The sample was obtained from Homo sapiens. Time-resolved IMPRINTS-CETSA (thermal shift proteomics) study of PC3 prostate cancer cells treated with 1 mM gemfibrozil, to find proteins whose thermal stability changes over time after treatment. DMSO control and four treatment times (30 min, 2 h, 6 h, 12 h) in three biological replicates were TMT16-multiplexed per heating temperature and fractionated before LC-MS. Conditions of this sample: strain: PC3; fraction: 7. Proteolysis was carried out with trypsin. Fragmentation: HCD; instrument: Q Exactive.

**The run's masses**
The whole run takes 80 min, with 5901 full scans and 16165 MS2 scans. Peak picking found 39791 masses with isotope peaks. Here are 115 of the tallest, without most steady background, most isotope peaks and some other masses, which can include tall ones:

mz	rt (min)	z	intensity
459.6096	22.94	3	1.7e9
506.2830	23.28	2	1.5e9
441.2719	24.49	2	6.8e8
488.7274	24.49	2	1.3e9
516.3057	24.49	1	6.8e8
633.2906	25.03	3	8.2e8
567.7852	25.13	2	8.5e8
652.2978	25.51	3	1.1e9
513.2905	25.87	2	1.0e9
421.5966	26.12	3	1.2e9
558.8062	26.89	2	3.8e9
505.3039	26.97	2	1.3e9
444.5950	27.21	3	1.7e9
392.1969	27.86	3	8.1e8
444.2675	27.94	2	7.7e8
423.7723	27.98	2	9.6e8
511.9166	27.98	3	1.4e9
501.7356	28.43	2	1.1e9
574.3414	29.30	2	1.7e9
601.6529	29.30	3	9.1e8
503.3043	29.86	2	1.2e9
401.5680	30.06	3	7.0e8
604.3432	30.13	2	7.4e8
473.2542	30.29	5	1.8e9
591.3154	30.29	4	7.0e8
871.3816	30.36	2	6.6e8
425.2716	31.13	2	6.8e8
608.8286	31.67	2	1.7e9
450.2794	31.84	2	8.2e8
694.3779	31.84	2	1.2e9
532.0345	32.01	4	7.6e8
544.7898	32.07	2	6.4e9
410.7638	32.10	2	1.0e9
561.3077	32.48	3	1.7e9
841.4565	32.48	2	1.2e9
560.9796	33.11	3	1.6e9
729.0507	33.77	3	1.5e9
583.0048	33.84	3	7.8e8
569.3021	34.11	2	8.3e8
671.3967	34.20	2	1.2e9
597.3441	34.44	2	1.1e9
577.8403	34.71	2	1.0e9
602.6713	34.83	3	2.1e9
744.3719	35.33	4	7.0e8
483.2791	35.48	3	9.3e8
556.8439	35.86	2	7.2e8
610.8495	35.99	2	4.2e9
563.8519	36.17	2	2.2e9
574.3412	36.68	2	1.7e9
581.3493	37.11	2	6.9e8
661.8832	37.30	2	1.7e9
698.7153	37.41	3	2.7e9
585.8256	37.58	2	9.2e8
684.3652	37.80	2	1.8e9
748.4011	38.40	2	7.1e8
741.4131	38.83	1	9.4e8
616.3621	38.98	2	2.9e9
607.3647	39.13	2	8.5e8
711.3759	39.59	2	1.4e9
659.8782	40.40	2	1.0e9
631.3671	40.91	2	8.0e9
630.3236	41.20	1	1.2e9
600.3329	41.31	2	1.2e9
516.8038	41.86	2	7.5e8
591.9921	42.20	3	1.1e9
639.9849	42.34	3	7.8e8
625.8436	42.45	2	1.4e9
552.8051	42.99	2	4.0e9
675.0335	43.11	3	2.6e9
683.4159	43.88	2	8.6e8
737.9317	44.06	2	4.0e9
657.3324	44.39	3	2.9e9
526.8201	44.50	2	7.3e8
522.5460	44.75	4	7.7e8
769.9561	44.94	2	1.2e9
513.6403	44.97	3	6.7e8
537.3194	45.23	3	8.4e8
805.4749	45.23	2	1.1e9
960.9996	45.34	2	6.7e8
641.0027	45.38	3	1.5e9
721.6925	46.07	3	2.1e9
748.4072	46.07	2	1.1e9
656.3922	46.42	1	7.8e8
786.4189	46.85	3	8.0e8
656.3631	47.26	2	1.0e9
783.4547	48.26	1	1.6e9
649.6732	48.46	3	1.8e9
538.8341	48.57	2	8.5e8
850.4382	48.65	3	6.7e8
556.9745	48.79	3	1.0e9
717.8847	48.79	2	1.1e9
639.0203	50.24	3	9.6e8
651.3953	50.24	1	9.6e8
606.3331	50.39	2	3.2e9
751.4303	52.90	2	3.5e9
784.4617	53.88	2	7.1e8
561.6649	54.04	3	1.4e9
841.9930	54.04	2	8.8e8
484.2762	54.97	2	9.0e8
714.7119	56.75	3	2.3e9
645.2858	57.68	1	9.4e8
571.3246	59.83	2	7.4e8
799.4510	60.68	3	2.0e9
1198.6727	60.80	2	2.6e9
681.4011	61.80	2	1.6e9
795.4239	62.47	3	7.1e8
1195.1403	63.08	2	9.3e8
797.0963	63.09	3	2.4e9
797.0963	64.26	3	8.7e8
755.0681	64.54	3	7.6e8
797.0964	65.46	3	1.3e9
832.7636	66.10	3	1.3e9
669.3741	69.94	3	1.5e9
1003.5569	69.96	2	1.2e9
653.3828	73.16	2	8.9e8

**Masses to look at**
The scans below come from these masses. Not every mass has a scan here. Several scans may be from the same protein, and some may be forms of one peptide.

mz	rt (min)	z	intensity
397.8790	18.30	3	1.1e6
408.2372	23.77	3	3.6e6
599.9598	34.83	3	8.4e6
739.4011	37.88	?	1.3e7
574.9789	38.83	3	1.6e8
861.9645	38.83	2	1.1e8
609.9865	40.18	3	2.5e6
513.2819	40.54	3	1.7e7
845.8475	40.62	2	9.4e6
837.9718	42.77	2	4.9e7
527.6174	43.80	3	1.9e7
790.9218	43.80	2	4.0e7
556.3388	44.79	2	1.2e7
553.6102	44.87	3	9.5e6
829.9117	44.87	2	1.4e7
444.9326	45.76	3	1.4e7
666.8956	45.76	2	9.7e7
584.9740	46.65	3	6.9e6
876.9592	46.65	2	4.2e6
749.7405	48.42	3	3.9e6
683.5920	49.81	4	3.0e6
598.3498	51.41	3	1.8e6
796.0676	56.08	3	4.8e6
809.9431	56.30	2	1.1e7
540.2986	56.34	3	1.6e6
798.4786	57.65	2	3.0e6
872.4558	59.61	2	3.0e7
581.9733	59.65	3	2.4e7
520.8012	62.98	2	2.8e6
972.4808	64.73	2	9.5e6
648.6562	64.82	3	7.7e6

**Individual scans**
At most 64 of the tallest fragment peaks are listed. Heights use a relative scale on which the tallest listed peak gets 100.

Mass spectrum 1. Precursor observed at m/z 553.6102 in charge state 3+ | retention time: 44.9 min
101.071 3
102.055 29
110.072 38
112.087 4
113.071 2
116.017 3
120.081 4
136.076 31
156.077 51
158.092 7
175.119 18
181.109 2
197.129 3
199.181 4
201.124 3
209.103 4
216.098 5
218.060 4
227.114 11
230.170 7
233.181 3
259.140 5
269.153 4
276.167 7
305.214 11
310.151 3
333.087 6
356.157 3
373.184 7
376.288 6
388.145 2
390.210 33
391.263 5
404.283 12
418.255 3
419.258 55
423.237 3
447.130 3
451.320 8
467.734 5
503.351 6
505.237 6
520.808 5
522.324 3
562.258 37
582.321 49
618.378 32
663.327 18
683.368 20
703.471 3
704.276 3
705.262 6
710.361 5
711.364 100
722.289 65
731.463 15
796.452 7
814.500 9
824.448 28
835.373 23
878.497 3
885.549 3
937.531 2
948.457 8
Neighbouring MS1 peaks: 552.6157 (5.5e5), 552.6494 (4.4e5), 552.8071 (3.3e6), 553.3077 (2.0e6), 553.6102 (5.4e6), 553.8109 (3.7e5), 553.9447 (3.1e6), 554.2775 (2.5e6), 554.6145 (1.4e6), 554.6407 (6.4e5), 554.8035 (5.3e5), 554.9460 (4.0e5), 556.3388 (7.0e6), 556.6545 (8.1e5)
Shortlist:
* [TMTpro]-NYELLC[Carbamidomethyl]GDNTR (0.99)
Protein: Serotransferrin (TF, Q29443, Bos taurus), a common contaminant
Identified fragments: b3 at 711.36; y6 at 722.29; b1 at 419.26; b2 at 582.32; y5 at 562.26; y3 at 390.21; imm Y at 136.08; imm E at 102.06; b4 at 824.45; y7 at 835.37; a3 at 683.37; y1 at 175.12; intact tag at 305.21; y8 at 948.46; y3-NH3 at 373.18; y2 at 276.17; y1-NH3 at 158.09; a4 at 796.45; y4 at 505.24; int. C[Carbamidomethyl]GD at 333.09; y6-NH3 at 705.26; y2-NH3 at 259.14; a1 at 391.26; int. NT at 216.10; imm R-NH3 at 112.09; int. C[Carbamidomethyl]G at 218.06; int. C[Carbamidomethyl]GDN at 447.13; y6-H2O at 704.28; int. GDNT at 388.15; b5 at 937.53

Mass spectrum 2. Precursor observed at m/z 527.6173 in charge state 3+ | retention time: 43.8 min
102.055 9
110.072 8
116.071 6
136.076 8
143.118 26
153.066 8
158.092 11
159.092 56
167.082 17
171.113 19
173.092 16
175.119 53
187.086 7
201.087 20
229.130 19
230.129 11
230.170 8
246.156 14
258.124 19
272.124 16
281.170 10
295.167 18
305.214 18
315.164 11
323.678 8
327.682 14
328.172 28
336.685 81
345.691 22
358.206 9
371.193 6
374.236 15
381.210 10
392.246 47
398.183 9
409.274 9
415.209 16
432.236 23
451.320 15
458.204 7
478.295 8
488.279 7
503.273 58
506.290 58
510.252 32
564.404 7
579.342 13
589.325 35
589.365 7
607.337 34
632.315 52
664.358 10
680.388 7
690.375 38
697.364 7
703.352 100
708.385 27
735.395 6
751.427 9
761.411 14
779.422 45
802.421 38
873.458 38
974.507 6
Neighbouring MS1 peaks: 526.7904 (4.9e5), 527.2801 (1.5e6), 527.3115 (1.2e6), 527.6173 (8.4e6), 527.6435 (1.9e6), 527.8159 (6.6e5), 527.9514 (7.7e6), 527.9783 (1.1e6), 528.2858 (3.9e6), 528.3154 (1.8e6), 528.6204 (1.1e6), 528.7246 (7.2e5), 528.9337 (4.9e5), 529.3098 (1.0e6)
Shortlist:
* [TMTpro]-SNTTAVAEAWAR (0.99)
Protein: Tubulin alpha-1C chain (TUBA1C, Q9BQE3)
Identified fragments: y6 at 703.35; b2 at 506.29; y4 at 503.27; imm W at 159.09; y1 at 175.12; y5 at 632.32; b1 at 392.25; b5 at 779.42; b4-H2O at 690.38; y7 at 802.42; y8 at 873.46; b3-H2O at 589.33; b3 at 607.34; b4 at 708.39; int. AV-CO at 143.12; y3 at 432.24; int. AE at 201.09; y2-NH3 at 229.13; int. AV at 171.11; int. AW at 258.12; intact tag at 305.21; int. AEA at 272.12; y3-NH3 at 415.21; int. TA at 173.09; y2 at 246.16; b5-H2O at 761.41; a3 at 579.34; y1-NH3 at 158.09; int. AW-CO at 230.13; a5 at 751.43; imm E at 102.06; a2 at 478.30; b2-H2O at 488.28; int. AEAW at 458.20; a4 at 680.39; int. AVAE at 371.19; y9 at 974.51

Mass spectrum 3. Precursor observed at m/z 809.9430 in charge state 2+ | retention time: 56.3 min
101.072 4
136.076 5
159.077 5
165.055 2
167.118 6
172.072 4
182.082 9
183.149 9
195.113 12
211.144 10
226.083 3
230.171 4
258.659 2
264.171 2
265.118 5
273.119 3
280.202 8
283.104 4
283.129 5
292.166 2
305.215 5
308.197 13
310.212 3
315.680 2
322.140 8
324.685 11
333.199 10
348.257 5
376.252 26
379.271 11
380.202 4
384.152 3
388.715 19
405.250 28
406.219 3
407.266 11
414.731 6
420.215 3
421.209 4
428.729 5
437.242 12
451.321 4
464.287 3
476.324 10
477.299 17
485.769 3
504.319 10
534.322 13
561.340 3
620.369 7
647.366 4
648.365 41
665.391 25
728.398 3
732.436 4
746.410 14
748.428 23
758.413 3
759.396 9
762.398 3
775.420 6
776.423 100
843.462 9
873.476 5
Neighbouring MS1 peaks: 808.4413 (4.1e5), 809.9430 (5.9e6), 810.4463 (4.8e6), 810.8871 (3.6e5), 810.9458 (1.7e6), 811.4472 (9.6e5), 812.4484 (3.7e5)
Shortlist:
* [TMTpro]-ATGNQPPPLVGTY (0.99)
Protein: Discoidin, CUB and LCCL domain-containing protein 2 (DCBLD2, Q96PD2)
Identified fragments: b5 at 776.42; b4 at 648.37; int. PPPL at 405.25; b1 at 376.25; a5 at 748.43; b2 at 477.30; y7 at 746.41; b3 at 534.32; int. PPL at 308.20; int. PP at 195.11; int. PPLV at 407.27; int. PL at 211.14; int. PPPLV at 504.32; y8 at 843.46; b5-NH3 at 759.40; int. PL-CO at 183.15; y1 at 182.08; y3-H2O at 322.14; a4 at 620.37; int. PP-CO at 167.12; intact tag at 305.22; y2-H2O at 265.12; imm Y at 136.08; a1 at 348.26; y2 at 283.13; b6 at 873.48; int. TG at 159.08; int. GN at 172.07; imm Q at 101.07; y4-H2O at 421.21; int. PLV at 310.21; y7-H2O at 728.40; int. TGN at 273.12; b5-H2O at 758.41; int. PPPLVG at 561.34; int. PPLVG at 464.29; int. PPP at 292.17

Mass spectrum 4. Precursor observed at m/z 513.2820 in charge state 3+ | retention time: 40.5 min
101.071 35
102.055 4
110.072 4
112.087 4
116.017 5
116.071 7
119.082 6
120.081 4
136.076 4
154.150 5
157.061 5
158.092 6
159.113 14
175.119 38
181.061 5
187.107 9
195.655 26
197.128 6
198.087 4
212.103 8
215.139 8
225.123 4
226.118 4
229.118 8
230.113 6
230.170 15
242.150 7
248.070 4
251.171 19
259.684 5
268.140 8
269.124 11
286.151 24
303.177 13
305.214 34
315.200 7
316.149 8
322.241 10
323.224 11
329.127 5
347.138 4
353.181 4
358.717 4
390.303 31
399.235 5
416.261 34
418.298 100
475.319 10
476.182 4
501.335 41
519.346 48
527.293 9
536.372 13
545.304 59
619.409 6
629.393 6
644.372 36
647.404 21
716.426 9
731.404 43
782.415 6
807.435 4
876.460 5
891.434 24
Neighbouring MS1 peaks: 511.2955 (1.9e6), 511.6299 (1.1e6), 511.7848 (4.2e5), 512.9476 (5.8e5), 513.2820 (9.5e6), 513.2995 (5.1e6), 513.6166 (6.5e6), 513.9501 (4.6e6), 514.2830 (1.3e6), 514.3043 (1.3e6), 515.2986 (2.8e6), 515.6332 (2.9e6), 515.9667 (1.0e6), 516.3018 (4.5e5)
Shortlist:
* [TMTpro]-ITQC[Carbamidomethyl]SVEIQR (0.99)
Protein: Syntaxin-7 (STX7, O15400)
Identified fragments: b1 at 418.30; y4 at 545.30; b2 at 519.35; y6 at 731.40; b2-H2O at 501.34; y1 at 175.12; y5 at 644.37; imm Q at 101.07; y3 at 416.26; intact tag at 305.21; a1 at 390.30; y7 at 891.43; y2-NH3 at 286.15; b3 at 647.40; int. SV-CO at 159.11; y2 at 303.18; int. SV at 187.11; y4-H2O at 527.29; int. SVE at 316.15; int. VE at 229.12; int. TQ-H2O at 212.10; int. IQ at 242.15; b3-H2O at 629.39; int. TQ at 230.11; a3 at 619.41; y1-NH3 at 158.09; y3-NH3 at 399.24; b5-H2O at 876.46; int. C[Carbamidomethyl]SV-H2O at 329.13; imm R-NH3 at 112.09; imm E at 102.06; int. C[Carbamidomethyl]SV at 347.14; int. C[Carbamidomethyl]S at 248.07; int. C[Carbamidomethyl]SVE at 476.18; b4 at 807.44

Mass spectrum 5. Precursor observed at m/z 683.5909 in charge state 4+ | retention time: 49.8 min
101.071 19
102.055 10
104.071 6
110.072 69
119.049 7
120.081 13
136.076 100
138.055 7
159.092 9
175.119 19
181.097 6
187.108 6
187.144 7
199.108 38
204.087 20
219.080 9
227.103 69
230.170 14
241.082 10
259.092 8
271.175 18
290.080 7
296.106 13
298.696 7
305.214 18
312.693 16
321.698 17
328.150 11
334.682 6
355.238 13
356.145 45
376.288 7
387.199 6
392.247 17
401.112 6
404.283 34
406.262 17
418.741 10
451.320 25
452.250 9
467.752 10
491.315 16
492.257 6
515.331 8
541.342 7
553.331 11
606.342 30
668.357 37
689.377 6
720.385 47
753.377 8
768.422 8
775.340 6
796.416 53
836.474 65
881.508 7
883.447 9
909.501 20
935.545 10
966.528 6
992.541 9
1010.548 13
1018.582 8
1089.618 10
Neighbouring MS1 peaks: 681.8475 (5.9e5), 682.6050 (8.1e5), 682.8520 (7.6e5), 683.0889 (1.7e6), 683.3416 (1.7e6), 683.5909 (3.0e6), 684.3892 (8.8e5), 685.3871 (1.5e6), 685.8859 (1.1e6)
Shortlist:
* [TMTpro]-SVDDYQEC[Carbamidomethyl]YLAM[Oxidation]VPSHAVVAR via the M+1 peak (0.40)
* something else (0.60)
Protein: Serotransferrin (TF, Q29443, Bos taurus), a common contaminant, if the peptide is right
Identified fragments: imm Y at 136.08; imm H at 110.07; y8 at 836.47; b3 at 606.34; y1 at 175.12; imm Q at 101.07; intact tag at 305.21; b1 at 392.25; b2 at 491.32; imm E at 102.06; y8²⁺ at 418.74; y9 at 935.55; y11-CH4SO at 1089.62; y10-CH4SO at 1018.58; y5 at 515.33; int. PSHAV at 492.26

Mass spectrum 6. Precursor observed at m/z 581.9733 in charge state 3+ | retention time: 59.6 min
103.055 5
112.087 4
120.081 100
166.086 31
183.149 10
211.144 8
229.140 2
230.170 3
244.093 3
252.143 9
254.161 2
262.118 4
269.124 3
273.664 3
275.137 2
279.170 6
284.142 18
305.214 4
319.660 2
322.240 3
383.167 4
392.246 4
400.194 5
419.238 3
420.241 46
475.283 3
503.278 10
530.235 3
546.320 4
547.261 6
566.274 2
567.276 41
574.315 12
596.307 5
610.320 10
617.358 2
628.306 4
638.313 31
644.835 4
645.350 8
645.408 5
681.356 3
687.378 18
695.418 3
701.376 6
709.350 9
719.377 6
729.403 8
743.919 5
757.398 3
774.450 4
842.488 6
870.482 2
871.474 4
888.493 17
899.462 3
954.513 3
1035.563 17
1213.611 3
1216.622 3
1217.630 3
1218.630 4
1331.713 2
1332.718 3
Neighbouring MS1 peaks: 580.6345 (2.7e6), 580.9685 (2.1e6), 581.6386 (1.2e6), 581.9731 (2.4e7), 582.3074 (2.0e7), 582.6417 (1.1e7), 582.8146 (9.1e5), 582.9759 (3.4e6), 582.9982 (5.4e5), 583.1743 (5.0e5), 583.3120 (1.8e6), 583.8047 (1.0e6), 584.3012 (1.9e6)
Shortlist:
* [TMTpro]-DM[Oxidation]AAFNERPIIF (0.99)
Protein: NADP-dependent malic enzyme (ME1, P48163)
Identified fragments: imm F at 120.08; b1 at 420.24; b2 at 567.28; b3 at 638.31; y1 at 166.09; y8 at 1035.56; y7 at 888.49; b3-CH4SO at 574.32; a3 at 610.32; b2-CH4SO at 503.28; int. PI-CO at 183.15; b4 at 709.35; int. PI at 211.14; b4-CH4SO at 645.35; int. FNER at 547.26; y2 at 279.17; y5 at 645.41; int. NER at 400.19; a1 at 392.25; intact tag at 305.21; imm R-NH3 at 112.09; b8²⁺ at 628.31; int. FN at 262.12; y7-NH3 at 871.47; y6 at 774.45; int. NE at 244.09; a4 at 681.36; int. RP at 254.16; y7-H2O at 870.48

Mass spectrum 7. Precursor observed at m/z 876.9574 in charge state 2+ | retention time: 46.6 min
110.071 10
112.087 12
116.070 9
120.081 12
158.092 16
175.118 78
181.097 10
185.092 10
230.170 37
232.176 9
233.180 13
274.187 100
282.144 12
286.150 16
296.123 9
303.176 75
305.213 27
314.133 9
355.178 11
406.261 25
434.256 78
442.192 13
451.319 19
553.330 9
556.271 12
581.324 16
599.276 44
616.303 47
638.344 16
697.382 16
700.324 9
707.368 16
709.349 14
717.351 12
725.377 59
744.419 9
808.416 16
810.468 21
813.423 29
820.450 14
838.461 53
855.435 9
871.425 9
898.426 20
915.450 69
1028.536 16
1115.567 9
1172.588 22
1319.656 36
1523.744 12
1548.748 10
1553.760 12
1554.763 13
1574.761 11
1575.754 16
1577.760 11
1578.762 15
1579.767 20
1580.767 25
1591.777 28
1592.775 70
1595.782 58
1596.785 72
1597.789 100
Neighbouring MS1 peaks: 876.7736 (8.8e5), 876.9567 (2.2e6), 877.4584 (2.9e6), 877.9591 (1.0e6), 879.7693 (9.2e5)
Shortlist:
* [TMTpro]-EFGSLPTTPSEQR (0.99)
Protein: Syntaxin-7 (STX7, O15400)
Identified fragments: b1 at 434.26; y1 at 175.12; y2 at 303.18; y8 at 915.45; b4 at 725.38; b5 at 838.46; y5 at 616.30; y5-NH3 at 599.28; y12 at 1319.66; intact tag at 305.21; a1 at 406.26; y11 at 1172.59; a5 at 810.47; y8-NH3 at 898.43; b3 at 638.34; y1-NH3 at 158.09; b2 at 581.32; b4-H2O at 707.37; y2-NH3 at 286.15; a4 at 697.38; y9 at 1028.54; b5-H2O at 820.45; int. PSEQ at 442.19; imm F at 120.08; y6 at 717.35; imm R-NH3 at 112.09; int. PS at 185.09; y10 at 1115.57; a2 at 553.33; int. PSE-H2O at 296.12; y6-NH3 at 700.32; int. PSE at 314.13

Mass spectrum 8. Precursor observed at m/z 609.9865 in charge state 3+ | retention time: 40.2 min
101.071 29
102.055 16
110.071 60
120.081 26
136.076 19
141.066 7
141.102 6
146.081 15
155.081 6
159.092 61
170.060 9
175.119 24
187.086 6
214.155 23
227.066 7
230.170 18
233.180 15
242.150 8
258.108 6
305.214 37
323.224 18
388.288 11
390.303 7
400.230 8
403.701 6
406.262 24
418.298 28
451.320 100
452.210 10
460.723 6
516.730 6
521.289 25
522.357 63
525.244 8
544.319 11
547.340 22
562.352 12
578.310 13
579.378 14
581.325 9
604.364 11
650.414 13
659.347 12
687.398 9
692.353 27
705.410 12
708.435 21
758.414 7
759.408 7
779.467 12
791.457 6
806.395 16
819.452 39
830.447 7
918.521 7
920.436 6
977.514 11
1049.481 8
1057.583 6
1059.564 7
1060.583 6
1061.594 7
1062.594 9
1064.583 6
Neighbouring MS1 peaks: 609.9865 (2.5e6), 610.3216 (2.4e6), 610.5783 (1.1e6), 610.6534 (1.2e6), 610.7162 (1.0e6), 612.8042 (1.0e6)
Shortlist:
* [TMTpro]-TDGNNNEAWAK[TMTpro] (0.99)
Protein: Serotransferrin (TF, Q29443, Bos taurus), a common contaminant
Identified fragments: y1 at 451.32; y2 at 522.36; imm W at 159.09; intact tag at 305.21; b4 at 692.35; b2 at 521.29; b1 at 406.26; y3 at 708.44; b5 at 806.40; imm E at 102.06; b3 at 578.31; y4 at 779.47; b7 at 1049.48; b6 at 920.44

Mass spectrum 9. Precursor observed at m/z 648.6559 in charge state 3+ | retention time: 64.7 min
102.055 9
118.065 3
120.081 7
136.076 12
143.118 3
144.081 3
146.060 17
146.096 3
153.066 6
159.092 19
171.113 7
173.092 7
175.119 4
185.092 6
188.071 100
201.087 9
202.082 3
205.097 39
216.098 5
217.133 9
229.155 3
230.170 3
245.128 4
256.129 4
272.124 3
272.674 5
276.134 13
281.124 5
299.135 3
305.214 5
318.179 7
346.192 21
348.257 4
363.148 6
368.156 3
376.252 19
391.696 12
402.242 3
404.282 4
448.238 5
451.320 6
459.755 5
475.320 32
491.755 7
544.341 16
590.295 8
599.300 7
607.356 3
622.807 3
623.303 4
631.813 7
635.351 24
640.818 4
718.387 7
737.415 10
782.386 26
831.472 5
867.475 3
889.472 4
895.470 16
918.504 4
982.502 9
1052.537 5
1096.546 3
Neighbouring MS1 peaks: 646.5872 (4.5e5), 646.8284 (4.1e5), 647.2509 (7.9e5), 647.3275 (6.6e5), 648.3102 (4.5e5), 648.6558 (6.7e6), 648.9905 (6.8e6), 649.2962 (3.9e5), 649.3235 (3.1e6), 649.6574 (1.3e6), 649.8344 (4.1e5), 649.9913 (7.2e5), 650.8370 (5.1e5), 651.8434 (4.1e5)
Shortlist:
* [TMTpro]-AVC[Carbamidomethyl]M[Oxidation]LSNTTAVAEAW (0.99)
Protein: Tubulin alpha-1C chain (TUBA1C, Q9BQE3)
Identified fragments: y1 at 205.10; b2 at 475.32; b4 at 782.39; b3 at 635.35; imm W at 159.09; b1 at 376.25; b5 at 895.47; y2 at 276.13; b6 at 982.50; imm E at 102.06; b4-CH4SO at 718.39; b5-CH4SO at 831.47; intact tag at 305.21; b6-CH4SO at 918.50; a1 at 348.26; b7 at 1096.55; int. AEA at 272.12; a5 at 867.48; a3 at 607.36

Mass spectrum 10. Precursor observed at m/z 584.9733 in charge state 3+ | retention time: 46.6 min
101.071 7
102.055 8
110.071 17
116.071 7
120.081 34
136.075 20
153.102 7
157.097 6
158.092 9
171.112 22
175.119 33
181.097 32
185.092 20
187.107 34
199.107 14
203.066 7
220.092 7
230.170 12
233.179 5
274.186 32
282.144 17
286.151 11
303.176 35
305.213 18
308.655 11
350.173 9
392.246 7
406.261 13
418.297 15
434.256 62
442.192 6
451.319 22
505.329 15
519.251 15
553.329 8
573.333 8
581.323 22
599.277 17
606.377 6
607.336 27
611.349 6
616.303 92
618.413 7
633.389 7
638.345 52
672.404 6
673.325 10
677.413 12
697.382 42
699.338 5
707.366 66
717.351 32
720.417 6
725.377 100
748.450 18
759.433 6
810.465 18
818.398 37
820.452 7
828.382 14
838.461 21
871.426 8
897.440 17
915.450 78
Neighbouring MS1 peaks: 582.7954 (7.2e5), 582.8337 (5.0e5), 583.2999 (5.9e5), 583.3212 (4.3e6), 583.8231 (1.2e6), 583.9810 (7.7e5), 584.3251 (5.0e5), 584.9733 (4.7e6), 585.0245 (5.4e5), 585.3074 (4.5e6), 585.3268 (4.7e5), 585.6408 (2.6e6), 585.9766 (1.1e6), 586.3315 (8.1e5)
Same neutral mass as scan 7, at another charge and at about the same time. The peaks in common include scan 7's b3, b4, b5, y1, y2, y5, y6 and y8.
Shortlist:
* [TMTpro]-EFGSLPTTPSEQR (0.99)
Protein: Syntaxin-7 (STX7, O15400)
Identified fragments: b4 at 725.38; y5 at 616.30; y8 at 915.45; b4-H2O at 707.37; b1 at 434.26; b3 at 638.35; a4 at 697.38; y7 at 818.40; y2 at 303.18; imm F at 120.08; y1 at 175.12; y6 at 717.35; int. PT-H2O at 181.10; int. PT-CO at 171.11; b2 at 581.32; b5 at 838.46; int. PS at 185.09; a5 at 810.47; intact tag at 305.21; y8-H2O at 897.44; y5-NH3 at 599.28; y4 at 519.25; int. PT at 199.11; a1 at 406.26; y5²⁺ at 308.66; y2-NH3 at 286.15; y1-NH3 at 158.09; y6-H2O²⁺ at 350.17; a2 at 553.33; imm E at 102.06; b5-H2O at 820.45; imm Q at 101.07; int. PS-CO at 157.10; int. PSEQ at 442.19; y6-H2O at 699.34

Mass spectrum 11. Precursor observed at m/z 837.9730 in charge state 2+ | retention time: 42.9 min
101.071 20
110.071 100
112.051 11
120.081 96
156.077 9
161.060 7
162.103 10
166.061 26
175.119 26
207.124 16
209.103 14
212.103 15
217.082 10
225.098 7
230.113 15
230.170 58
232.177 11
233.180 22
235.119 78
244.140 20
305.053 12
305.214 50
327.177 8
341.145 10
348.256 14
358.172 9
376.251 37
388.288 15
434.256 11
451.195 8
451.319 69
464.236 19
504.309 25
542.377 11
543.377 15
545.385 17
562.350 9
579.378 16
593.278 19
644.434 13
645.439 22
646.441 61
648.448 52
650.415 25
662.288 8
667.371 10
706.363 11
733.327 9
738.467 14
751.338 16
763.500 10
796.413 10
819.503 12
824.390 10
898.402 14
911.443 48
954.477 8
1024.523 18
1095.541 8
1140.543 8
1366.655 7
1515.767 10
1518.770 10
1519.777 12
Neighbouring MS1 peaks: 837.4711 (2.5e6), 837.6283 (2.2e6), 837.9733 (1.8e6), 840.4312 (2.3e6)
Shortlist:
* [TMTpro]-AQYEDIAQK[TMTpro] via the M+1 peak (0.90)
Protein: Keratin, type II cytoskeletal 1 (KRT1, P04264) (or a close relative), a common contaminant
Identified fragments: y1 at 451.32; intact tag at 305.21; b5 at 911.44; b1 at 376.25; b2 at 504.31; y3 at 650.42; imm Q at 101.07; b6 at 1024.52; y2 at 579.38; a1 at 348.26; b3 at 667.37; y4 at 763.50; b4 at 796.41; y2-NH3 at 562.35

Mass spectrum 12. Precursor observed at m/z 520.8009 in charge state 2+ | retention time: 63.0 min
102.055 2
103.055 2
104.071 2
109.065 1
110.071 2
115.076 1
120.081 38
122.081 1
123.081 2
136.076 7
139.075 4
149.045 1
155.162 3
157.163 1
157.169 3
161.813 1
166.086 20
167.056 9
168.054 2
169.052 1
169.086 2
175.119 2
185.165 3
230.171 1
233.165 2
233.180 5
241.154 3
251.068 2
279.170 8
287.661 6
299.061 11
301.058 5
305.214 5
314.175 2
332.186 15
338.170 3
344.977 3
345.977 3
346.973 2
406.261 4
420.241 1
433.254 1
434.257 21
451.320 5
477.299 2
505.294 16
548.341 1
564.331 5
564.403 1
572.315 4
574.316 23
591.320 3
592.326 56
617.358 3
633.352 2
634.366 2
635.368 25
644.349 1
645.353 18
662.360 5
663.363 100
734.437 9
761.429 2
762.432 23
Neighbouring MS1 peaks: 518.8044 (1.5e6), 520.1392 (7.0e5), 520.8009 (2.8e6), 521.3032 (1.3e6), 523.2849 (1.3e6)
Shortlist:
* [TMTpro]-EASAVLF (0.98)
Protein: Ribosomal protein S6 kinase alpha-3 (RPS6KA3, P51812)
Identified fragments: b4 at 663.36; b3 at 592.33; imm F at 120.08; a4 at 635.37; b3-H2O at 574.32; b5 at 762.43; b1 at 434.26; y1 at 166.09; b4-H2O at 645.35; b2 at 505.29; a5 at 734.44; y2 at 279.17; a3 at 564.33; intact tag at 305.21; a1 at 406.26; a2 at 477.30; imm E at 102.06

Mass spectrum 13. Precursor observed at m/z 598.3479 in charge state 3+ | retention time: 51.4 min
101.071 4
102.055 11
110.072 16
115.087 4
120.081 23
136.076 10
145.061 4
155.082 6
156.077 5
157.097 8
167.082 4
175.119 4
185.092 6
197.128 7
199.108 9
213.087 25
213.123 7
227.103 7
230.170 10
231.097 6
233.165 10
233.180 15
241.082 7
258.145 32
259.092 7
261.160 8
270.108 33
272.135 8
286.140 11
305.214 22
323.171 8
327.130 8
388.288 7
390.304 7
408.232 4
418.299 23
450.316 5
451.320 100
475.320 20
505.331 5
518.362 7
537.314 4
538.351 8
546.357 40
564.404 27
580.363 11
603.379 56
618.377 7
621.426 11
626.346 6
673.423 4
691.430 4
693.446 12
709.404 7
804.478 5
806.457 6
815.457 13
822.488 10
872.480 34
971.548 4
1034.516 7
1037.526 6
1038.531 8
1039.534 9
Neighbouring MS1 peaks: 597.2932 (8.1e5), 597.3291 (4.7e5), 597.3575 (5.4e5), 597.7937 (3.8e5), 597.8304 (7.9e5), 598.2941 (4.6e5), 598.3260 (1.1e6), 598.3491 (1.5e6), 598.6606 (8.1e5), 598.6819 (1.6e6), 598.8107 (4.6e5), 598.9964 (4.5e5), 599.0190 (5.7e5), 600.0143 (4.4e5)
Shortlist:
* [TMTpro]-LGAGPDGVEEIK[TMTpro] (0.99)
Protein: Ribosomal protein S6 kinase alpha-3 (RPS6KA3, P51812)
Identified fragments: y1 at 451.32; b4 at 603.38; b3 at 546.36; b7 at 872.48; int. GPD at 270.11; y2 at 564.40; int. PD at 213.09; b1 at 418.30; intact tag at 305.21; b2 at 475.32; b6 at 815.46; y3 at 693.45; int. GVE at 286.14; imm E at 102.06; y4 at 822.49; int. GPDG at 327.13; int. GV at 157.10; a1 at 390.30; int. EE-H2O at 241.08; a3 at 518.36; int. EE at 259.09; int. GP at 155.08; int. PD-CO at 185.09; int. EE-CO at 231.10; y4-H2O at 804.48; b8 at 971.55

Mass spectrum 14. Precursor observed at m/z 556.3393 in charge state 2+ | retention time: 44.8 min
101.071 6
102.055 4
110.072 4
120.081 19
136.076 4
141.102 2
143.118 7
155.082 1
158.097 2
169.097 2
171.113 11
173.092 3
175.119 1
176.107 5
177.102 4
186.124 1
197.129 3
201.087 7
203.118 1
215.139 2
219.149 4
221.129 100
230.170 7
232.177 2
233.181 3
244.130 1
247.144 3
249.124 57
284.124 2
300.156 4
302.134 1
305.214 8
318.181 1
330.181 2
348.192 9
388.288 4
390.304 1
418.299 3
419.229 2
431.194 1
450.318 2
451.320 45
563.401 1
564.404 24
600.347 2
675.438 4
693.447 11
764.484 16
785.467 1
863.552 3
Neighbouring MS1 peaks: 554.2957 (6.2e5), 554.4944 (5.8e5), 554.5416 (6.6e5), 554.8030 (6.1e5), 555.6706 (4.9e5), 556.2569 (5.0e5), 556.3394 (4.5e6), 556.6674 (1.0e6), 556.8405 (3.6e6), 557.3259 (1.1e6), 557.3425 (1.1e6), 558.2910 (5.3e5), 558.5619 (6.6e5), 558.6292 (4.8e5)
Shortlist:
* FTVAELK[TMTpro] (0.98)
Protein: Splicing factor 3B subunit 2 (SF3B2, Q13435)
Identified fragments: a2 at 221.13; b2 at 249.12; y1 at 451.32; y2 at 564.40; imm F at 120.08; y4 at 764.48; y3 at 693.45; int. VA at 171.11; b3 at 348.19; intact tag at 305.21; int. AE at 201.09; int. VA-CO at 143.12; int. VAE at 300.16; imm E at 102.06; y3-H2O at 675.44; int. AE-CO at 173.09; y5 at 863.55; b3-H2O at 330.18; b4 at 419.23

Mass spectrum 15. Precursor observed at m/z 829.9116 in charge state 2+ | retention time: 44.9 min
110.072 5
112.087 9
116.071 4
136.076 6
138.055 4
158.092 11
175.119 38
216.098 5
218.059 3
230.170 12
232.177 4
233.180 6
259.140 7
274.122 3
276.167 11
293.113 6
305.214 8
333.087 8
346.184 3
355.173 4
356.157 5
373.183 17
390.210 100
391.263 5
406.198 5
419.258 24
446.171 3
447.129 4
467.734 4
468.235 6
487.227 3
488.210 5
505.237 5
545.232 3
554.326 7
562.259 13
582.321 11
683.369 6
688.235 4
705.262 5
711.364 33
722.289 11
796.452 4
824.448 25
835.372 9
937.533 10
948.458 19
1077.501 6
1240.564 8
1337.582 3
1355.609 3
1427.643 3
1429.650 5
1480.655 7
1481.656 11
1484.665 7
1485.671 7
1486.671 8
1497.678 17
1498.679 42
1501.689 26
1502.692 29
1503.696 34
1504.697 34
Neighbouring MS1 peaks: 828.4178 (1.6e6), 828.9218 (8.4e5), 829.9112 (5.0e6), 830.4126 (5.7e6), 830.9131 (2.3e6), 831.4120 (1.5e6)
Same neutral mass as scan 1, in a different charge state and at about the same time. The peaks in common include that scan's y1, y2, y3, y4, y5, y6, y7 and y8.
Shortlist:
* [TMTpro]-NYELLC[Carbamidomethyl]GDNTR (0.99)
Protein: Serotransferrin (TF, Q29443, Bos taurus), a common contaminant
Identified fragments: y3 at 390.21; y1 at 175.12; b3 at 711.36; b4 at 824.45; b1 at 419.26; y8 at 948.46; y3-NH3 at 373.18; y5 at 562.26; y6 at 722.29; b2 at 582.32; y1-NH3 at 158.09; y2 at 276.17; b5 at 937.53; imm R-NH3 at 112.09; y7 at 835.37; int. C[Carbamidomethyl]GD at 333.09; intact tag at 305.21; y10 at 1240.56; a2 at 554.33; y2-NH3 at 259.14; int. YE at 293.11; a3 at 683.37; y9 at 1077.50; imm Y at 136.08; a1 at 391.26; int. YEL at 406.20; y4-NH3 at 488.21; y6-NH3 at 705.26; int. NT at 216.10; y4 at 505.24; a4 at 796.45; int. C[Carbamidomethyl]GDN at 447.13; int. LC[Carbamidomethyl]GD at 446.17; y4-H2O at 487.23; int. LC[Carbamidomethyl] at 274.12; y5-NH3 at 545.23; int. C[Carbamidomethyl]G at 218.06

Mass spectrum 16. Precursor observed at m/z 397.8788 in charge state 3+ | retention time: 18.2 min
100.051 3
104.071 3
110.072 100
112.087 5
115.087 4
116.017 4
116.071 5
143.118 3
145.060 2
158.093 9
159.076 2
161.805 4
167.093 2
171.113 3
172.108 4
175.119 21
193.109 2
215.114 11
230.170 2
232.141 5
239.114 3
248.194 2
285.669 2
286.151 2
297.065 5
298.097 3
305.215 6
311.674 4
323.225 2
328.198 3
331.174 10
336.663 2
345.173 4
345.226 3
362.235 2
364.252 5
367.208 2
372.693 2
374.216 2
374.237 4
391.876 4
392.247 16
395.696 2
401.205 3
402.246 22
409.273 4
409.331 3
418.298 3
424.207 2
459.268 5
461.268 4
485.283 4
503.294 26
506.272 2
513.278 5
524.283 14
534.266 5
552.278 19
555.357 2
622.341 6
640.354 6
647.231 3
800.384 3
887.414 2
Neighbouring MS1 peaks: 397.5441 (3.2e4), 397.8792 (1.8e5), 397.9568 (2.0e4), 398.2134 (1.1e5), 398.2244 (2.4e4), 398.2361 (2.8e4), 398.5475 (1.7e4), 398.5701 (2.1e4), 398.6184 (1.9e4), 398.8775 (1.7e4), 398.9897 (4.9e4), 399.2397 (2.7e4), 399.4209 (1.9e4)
Shortlist:
* [TMTpro]-SC[Carbamidomethyl]HTGLGR (0.99)
Protein: Serotransferrin (TF, Q29443, Bos taurus), a common contaminant
Identified fragments: imm H at 110.07; y5 at 503.29; y4 at 402.25; y1 at 175.12; b2 at 552.28; b1 at 392.25; a2 at 524.28; y2-NH3 at 215.11; y1-NH3 at 158.09; intact tag at 305.22; y6 at 640.35; y6-H2O at 622.34; imm R-NH3 at 112.09; y2 at 232.14; b2-H2O at 534.27; a1 at 364.25; y6-H2O²⁺ at 311.67; y5-H2O at 485.28; b3²⁺ at 345.17; p-H2O³⁺ at 391.88; int. GL-CO at 143.12; y3-NH3 at 328.20; y3 at 345.23; int. HT at 239.11; y7 at 800.38; int. C[Carbamidomethyl]H at 298.10; int. GL at 171.11; b5²⁺ at 424.21; b4²⁺ at 395.70; int. TG at 159.08

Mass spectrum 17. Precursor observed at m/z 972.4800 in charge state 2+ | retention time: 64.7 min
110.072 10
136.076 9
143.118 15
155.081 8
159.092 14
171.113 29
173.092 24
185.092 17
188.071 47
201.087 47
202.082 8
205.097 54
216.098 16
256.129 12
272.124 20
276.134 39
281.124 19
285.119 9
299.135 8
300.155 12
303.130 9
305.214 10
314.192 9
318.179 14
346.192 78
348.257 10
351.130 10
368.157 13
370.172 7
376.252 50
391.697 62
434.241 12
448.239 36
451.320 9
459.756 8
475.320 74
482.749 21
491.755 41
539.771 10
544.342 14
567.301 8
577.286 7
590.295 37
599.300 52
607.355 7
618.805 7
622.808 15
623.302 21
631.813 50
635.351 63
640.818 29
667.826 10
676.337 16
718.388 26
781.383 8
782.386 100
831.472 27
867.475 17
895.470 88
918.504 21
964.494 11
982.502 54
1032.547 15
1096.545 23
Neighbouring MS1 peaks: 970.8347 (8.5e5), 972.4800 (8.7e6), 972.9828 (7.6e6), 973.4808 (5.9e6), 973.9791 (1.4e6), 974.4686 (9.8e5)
Same neutral mass as scan 9, at another charge and at about the same time. Shared peaks include that scan's b2, b3, b4, b5, b6, b7, y1 and y2.
Shortlist:
* [TMTpro]-AVC[Carbamidomethyl]M[Oxidation]LSNTTAVAEAW (0.99)
Protein: Tubulin alpha-1C chain (TUBA1C, Q9BQE3)
Identified fragments: b4 at 782.39; b5 at 895.47; b2 at 475.32; b3 at 635.35; b6 at 982.50; y1 at 205.10; b1 at 376.25; y2 at 276.13; b5-CH4SO at 831.47; b4-CH4SO at 718.39; b7 at 1096.55; b6-CH4SO at 918.50; int. AEA at 272.12; a5 at 867.48; b7-CH4SO at 1032.55; imm W at 159.09; int. VAE at 300.16; b6-H2O at 964.49; intact tag at 305.21; a1 at 348.26; int. SNT at 303.13; int. SNT-H2O at 285.12; a3 at 607.36

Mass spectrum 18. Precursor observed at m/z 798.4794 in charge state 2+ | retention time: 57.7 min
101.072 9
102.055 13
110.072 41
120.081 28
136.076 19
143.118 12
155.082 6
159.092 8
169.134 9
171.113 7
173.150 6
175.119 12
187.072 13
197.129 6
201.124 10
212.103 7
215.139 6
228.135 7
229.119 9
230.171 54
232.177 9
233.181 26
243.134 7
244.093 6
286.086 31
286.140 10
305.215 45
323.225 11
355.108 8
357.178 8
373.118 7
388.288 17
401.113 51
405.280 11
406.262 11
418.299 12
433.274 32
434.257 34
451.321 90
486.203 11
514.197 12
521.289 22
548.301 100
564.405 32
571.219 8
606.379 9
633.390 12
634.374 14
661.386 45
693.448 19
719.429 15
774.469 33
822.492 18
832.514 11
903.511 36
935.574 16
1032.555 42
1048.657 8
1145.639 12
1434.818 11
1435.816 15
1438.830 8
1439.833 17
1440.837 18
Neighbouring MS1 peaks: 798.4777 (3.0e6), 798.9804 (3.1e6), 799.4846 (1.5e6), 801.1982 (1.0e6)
Shortlist:
* [TMTpro]-QDILEEIK[TMTpro] (0.99)
Protein: Ribonucleases P/MRP protein subunit POP1 (POP1, Q99575)
Identified fragments: b2 at 548.30; y1 at 451.32; b3 at 661.39; intact tag at 305.22; b6 at 1032.56; b5 at 903.51; b4 at 774.47; b1 at 433.27; y2 at 564.41; y3 at 693.45; y4 at 822.49; y5 at 935.57; imm E at 102.06; b7 at 1145.64; a3 at 633.39; a1 at 405.28; int. DI-CO at 201.12; imm Q at 101.07; int. DI at 229.12; y6 at 1048.66; int. LE at 243.13; int. LE-CO at 215.14

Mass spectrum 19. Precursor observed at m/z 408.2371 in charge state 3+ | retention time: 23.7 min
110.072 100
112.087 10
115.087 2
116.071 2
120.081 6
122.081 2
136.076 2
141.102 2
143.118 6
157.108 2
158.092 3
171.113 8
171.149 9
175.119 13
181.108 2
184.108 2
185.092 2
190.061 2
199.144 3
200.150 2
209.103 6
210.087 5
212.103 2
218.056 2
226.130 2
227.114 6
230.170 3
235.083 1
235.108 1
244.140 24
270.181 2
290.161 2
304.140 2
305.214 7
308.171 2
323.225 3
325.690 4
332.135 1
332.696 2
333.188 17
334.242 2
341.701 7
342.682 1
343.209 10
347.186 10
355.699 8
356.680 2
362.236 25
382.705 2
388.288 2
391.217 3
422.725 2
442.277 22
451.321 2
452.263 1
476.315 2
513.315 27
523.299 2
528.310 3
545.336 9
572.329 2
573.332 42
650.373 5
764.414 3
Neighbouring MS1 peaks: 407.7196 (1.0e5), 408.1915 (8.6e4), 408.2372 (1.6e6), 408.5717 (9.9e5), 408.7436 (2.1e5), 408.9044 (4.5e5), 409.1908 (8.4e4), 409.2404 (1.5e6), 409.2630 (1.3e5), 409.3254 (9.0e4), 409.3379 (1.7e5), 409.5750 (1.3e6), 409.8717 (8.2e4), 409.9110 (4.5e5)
Shortlist:
* [TMTpro]-GPNHAVVS[Dehydrated]R (0.90)
Protein: Serotransferrin (TF, Q29443, Bos taurus), a common contaminant
Identified fragments: imm H at 110.07; b3 at 573.33; y5 at 513.32; b1 at 362.24; y2 at 244.14; y4 at 442.28; y1 at 175.12; imm R-NH3 at 112.09; y3 at 343.21; b4-NH3²⁺ at 347.19; a3 at 545.34; int. VV-CO at 171.15; b4²⁺ at 355.70; int. AV at 171.11; intact tag at 305.21; y2-NH3 at 227.11; int. HA at 209.10; int. AV-CO at 143.12; y6 at 650.37; y6²⁺ at 325.69; y1-NH3 at 158.09; int. VV at 199.14; b5²⁺ at 391.22; y7 at 764.41; int. HA-CO at 181.11; int. HAV at 308.17; y8-NH3²⁺ at 422.73; int. PN at 212.10; y2-H2O at 226.13; int. AVV at 270.18; int. PN-CO at 184.11; y1-H2O at 157.11; a1 at 334.24

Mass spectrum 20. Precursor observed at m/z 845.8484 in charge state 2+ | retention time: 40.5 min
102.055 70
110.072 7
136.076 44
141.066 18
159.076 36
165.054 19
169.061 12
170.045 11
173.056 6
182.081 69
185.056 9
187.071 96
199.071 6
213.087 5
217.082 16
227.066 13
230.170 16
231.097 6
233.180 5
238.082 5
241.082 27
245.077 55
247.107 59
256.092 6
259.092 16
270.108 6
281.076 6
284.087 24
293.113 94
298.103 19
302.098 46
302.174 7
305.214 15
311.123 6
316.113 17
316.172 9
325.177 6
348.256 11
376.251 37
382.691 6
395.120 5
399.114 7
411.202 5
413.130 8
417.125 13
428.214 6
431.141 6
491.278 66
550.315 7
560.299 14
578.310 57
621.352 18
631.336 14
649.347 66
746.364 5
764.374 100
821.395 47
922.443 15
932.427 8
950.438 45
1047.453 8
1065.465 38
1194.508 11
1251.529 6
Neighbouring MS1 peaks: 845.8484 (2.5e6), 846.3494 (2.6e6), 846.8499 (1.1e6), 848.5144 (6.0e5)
Shortlist:
* [TMTpro]-ADSADGEDEGEEY (0.99)
Protein: Tubulin alpha-1C chain (TUBA1C, Q9BQE3)
Identified fragments: b5 at 764.37; int. AD at 187.07; y2-H2O at 293.11; imm E at 102.06; y1 at 182.08; b2 at 491.28; b4 at 649.35; b3 at 578.31; int. ED at 245.08; b6 at 821.40; int. DGE at 302.10; b7 at 950.44; imm Y at 136.08; b8 at 1065.47; b1 at 376.25; int. SA at 159.08; int. EE-H2O at 241.08; int. DGE-H2O at 284.09; int. EGE-H2O at 298.10; int. SA-H2O at 141.07; a4 at 621.35; int. EGE at 316.11; int. ED-CO at 217.08; int. EE at 259.09; a7 at 922.44; intact tag at 305.21; b4-H2O at 631.34; b3-H2O at 560.30; int. DGED at 417.13; int. ED-H2O at 227.07; b9 at 1194.51; a1 at 348.26; b8-H2O at 1047.45; b7-H2O at 932.43; a3 at 550.32; int. DG at 173.06; y2 at 311.12; b10 at 1251.53; int. GEDE at 431.14; int. EE-CO at 231.10; b5-H2O at 746.36

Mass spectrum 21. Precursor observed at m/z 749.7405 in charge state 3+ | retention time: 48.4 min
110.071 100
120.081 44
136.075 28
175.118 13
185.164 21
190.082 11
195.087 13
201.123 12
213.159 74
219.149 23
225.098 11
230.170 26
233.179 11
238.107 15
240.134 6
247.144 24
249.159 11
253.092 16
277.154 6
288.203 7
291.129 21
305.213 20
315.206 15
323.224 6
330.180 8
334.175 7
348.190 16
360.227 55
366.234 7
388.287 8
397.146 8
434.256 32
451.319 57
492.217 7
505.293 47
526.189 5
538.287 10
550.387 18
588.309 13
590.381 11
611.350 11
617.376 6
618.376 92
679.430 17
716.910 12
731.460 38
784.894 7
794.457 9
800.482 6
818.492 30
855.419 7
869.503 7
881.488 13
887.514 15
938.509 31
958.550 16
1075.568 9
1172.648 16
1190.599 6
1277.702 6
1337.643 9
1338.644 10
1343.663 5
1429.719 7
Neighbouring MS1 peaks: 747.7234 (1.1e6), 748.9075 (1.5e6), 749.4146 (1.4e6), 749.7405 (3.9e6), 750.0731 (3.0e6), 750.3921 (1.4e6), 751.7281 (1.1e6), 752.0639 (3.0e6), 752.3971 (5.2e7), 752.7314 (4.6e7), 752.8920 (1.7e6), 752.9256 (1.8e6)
Shortlist:
* [TMTpro]-EALLSS[Dehydrated]AVDHGSDEVK[TMTpro] (0.85)
* something else (0.15)
Protein: T-complex protein 1 subunit beta (CCT2, P78371)
Identified fragments: imm H at 110.07; b3 at 618.38; y1 at 451.32; b2 at 505.29; b4 at 731.46; b1 at 434.26; y6 at 938.51; b5 at 818.49; intact tag at 305.21; y2 at 550.39; y3 at 679.43; b7 at 958.55; int. DH at 253.09; b9 at 1172.65; b6 at 887.51; y5 at 881.49; int. HG at 195.09; int. LS at 201.12; int. DH-CO at 225.10; a3 at 590.38; y7²⁺ at 538.29; y4 at 794.46; y7 at 1075.57; int. DHGS at 397.15; b6-H2O at 869.50; y11 at 1429.72; b13²⁺ at 784.89; y8 at 1190.60; b5-H2O at 800.48; int. S[Dehydrated]AV at 240.13; y10-NH3 at 1343.66

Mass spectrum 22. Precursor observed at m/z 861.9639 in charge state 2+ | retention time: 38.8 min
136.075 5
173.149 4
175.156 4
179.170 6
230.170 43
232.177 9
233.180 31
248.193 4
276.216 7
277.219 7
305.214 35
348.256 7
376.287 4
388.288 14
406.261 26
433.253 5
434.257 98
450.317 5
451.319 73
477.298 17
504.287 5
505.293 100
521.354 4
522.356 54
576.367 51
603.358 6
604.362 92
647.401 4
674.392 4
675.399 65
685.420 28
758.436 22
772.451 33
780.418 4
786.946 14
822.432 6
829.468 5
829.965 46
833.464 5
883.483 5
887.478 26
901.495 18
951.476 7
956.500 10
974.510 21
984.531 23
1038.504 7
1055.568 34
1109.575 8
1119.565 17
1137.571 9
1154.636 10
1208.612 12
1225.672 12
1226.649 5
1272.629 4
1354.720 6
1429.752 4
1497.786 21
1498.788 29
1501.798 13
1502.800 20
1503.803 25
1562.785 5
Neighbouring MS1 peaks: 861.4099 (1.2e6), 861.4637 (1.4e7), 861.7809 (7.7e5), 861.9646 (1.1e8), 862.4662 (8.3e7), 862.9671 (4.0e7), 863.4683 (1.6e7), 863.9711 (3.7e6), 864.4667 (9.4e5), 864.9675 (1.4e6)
Shortlist:
* [TMTpro]-EAVAM[Oxidation]ESYAK[TMTpro] (0.99)
Protein: T-complex protein 1 subunit beta (CCT2, P78371)
Identified fragments: b2 at 505.29; b1 at 434.26; b3 at 604.36; y1 at 451.32; b4 at 675.40; y2 at 522.36; a3 at 576.37; p-CH4SO²⁺ at 829.97; intact tag at 305.21; y7-CH4SO at 1055.57; y4 at 772.45; y3 at 685.42; a1 at 406.26; b6-CH4SO at 887.48; y6-CH4SO at 984.53; b5-CH4SO at 758.44; b7-CH4SO at 974.51; y5 at 901.50; y7 at 1119.57; a2 at 477.30; y9-CH4SO at 1225.67; b9-CH4SO at 1208.61; y8-CH4SO at 1154.64; b8-CH4SO at 1137.57; b7 at 1038.50; b6 at 951.48; b5 at 822.43; y5-H2O at 883.48; imm Y at 136.08; a4 at 647.40

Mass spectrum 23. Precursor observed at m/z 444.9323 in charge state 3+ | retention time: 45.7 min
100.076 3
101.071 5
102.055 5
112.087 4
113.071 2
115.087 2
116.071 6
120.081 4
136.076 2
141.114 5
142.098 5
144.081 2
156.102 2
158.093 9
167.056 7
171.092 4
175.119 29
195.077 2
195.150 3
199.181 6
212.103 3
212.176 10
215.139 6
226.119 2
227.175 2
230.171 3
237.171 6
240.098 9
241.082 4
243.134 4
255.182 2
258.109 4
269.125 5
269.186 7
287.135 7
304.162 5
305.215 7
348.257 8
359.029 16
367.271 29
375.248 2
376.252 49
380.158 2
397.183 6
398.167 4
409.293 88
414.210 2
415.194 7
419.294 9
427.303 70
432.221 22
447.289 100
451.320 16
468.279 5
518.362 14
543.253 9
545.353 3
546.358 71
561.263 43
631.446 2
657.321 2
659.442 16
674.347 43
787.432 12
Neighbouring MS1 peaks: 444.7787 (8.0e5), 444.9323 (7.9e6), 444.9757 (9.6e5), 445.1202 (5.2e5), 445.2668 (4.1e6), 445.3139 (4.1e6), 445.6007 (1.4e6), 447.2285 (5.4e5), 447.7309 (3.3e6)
Shortlist:
* [TMTpro]-AAVLLEQER (0.99)
Protein: Splicing factor 3B subunit 2 (SF3B2, Q13435)
Identified fragments: b2 at 447.29; b3 at 546.36; b1 at 376.25; y5 at 674.35; y4 at 561.26; y1 at 175.12; y3 at 432.22; b4 at 659.44; a3 at 518.36; y6 at 787.43; a2 at 419.29; y4-H2O at 543.25; y1-NH3 at 158.09; int. EQ-H2O at 240.10; a1 at 348.26; intact tag at 305.22; y3-NH3 at 415.19; y2-NH3 at 287.14; int. LL-CO at 199.18; int. LE-CO at 215.14; imm Q at 101.07; imm E at 102.06; y2 at 304.16; int. LE at 243.13; int. EQ at 258.11; imm R-NH3 at 112.09; y3-H2O at 414.21; int. LL at 227.18; a4 at 631.45; y5-NH3 at 657.32

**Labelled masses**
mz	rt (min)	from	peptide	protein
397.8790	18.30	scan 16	[TMTpro]-SC[Carbamidomethyl]HTGLGR	TF of Bos taurus, a contaminant
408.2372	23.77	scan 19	[TMTpro]-GPNHAVVS[Dehydrated]R	TF of Bos taurus, a contaminant
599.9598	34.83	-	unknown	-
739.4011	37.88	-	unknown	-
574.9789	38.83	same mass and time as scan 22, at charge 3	[TMTpro]-EAVAM[Oxidation]ESYAK[TMTpro]	CCT2
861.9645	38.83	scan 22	[TMTpro]-EAVAM[Oxidation]ESYAK[TMTpro]	CCT2
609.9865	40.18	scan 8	[TMTpro]-TDGNNNEAWAK[TMTpro]	TF of Bos taurus, a contaminant
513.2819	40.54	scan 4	[TMTpro]-ITQC[Carbamidomethyl]SVEIQR	STX7
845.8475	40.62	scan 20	[TMTpro]-ADSADGEDEGEEY	TUBA1C
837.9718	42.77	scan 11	[TMTpro]-AQYEDIAQK[TMTpro] via the M+1 peak	KRT1 (or a close relative), a contaminant
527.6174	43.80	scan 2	[TMTpro]-SNTTAVAEAWAR	TUBA1C
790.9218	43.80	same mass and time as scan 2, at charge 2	[TMTpro]-SNTTAVAEAWAR	TUBA1C
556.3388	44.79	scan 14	FTVAELK[TMTpro]	SF3B2
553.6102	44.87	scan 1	[TMTpro]-NYELLC[Carbamidomethyl]GDNTR	TF of Bos taurus, a contaminant
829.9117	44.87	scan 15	[TMTpro]-NYELLC[Carbamidomethyl]GDNTR	TF of Bos taurus, a contaminant
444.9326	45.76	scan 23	[TMTpro]-AAVLLEQER	SF3B2
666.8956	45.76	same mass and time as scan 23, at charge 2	[TMTpro]-AAVLLEQER	SF3B2
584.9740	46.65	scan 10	[TMTpro]-EFGSLPTTPSEQR	STX7
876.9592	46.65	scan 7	[TMTpro]-EFGSLPTTPSEQR	STX7
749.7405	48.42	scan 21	[TMTpro]-EALLSS[Dehydrated]AVDHGSDEVK[TMTpro]	CCT2
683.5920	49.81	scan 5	[TMTpro]-SVDDYQEC[Carbamidomethyl]YLAM[Oxidation]VPSHAVVAR via the M+1 peak (only a guess)	TF of Bos taurus, a contaminant, if the peptide is right
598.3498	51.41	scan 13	[TMTpro]-LGAGPDGVEEIK[TMTpro]	RPS6KA3
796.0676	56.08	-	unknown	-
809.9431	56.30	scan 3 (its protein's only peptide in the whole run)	[TMTpro]-ATGNQPPPLVGTY	DCBLD2 (rests on one peptide)
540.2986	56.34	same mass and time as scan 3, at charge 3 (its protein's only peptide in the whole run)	[TMTpro]-ATGNQPPPLVGTY	DCBLD2 (rests on one peptide)
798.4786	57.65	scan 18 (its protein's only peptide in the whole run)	[TMTpro]-QDILEEIK[TMTpro]	POP1 (rests on one peptide)
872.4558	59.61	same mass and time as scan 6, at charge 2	[TMTpro]-DM[Oxidation]AAFNERPIIF	ME1
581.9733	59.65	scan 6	[TMTpro]-DM[Oxidation]AAFNERPIIF	ME1
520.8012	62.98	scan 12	[TMTpro]-EASAVLF	RPS6KA3
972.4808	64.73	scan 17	[TMTpro]-AVC[Carbamidomethyl]M[Oxidation]LSNTTAVAEAW	TUBA1C
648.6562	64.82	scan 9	[TMTpro]-AVC[Carbamidomethyl]M[Oxidation]LSNTTAVAEAW	TUBA1C

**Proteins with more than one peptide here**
- Scans 1, 8, 15, 16 and 19: 4 peptides of Serotransferrin (TF, Q29443, Bos taurus), a common contaminant. These scans cover residues 135-142, 245-255, 568-578 and 608-616 of its 704 residues. Scan 5 may belong here too.
- Scans 2, 9, 17 and 20: 3 peptides of Tubulin alpha-1C chain (TUBA1C, Q9BQE3). These scans cover residues 374-390 and 437-449 of its 449 residues.
- Scans 4, 7 and 10: 2 peptides of Syntaxin-7 (STX7, O15400). These scans cover residues 25-34 and 72-84 of its 261 residues.
- Scans 12 and 13: 2 peptides of Ribosomal protein S6 kinase alpha-3 (RPS6KA3, P51812). These scans cover residues 311-322 and 515-521 of its 740 residues.
- Scans 14 and 23: 2 peptides of Splicing factor 3B subunit 2 (SF3B2, Q13435). These scans cover residues 184-192 and 460-466 of its 895 residues.
- Scans 21 and 22: 2 peptides of T-complex protein 1 subunit beta (CCT2, P78371). These scans cover residues 139-154 and 432-441 of its 535 residues.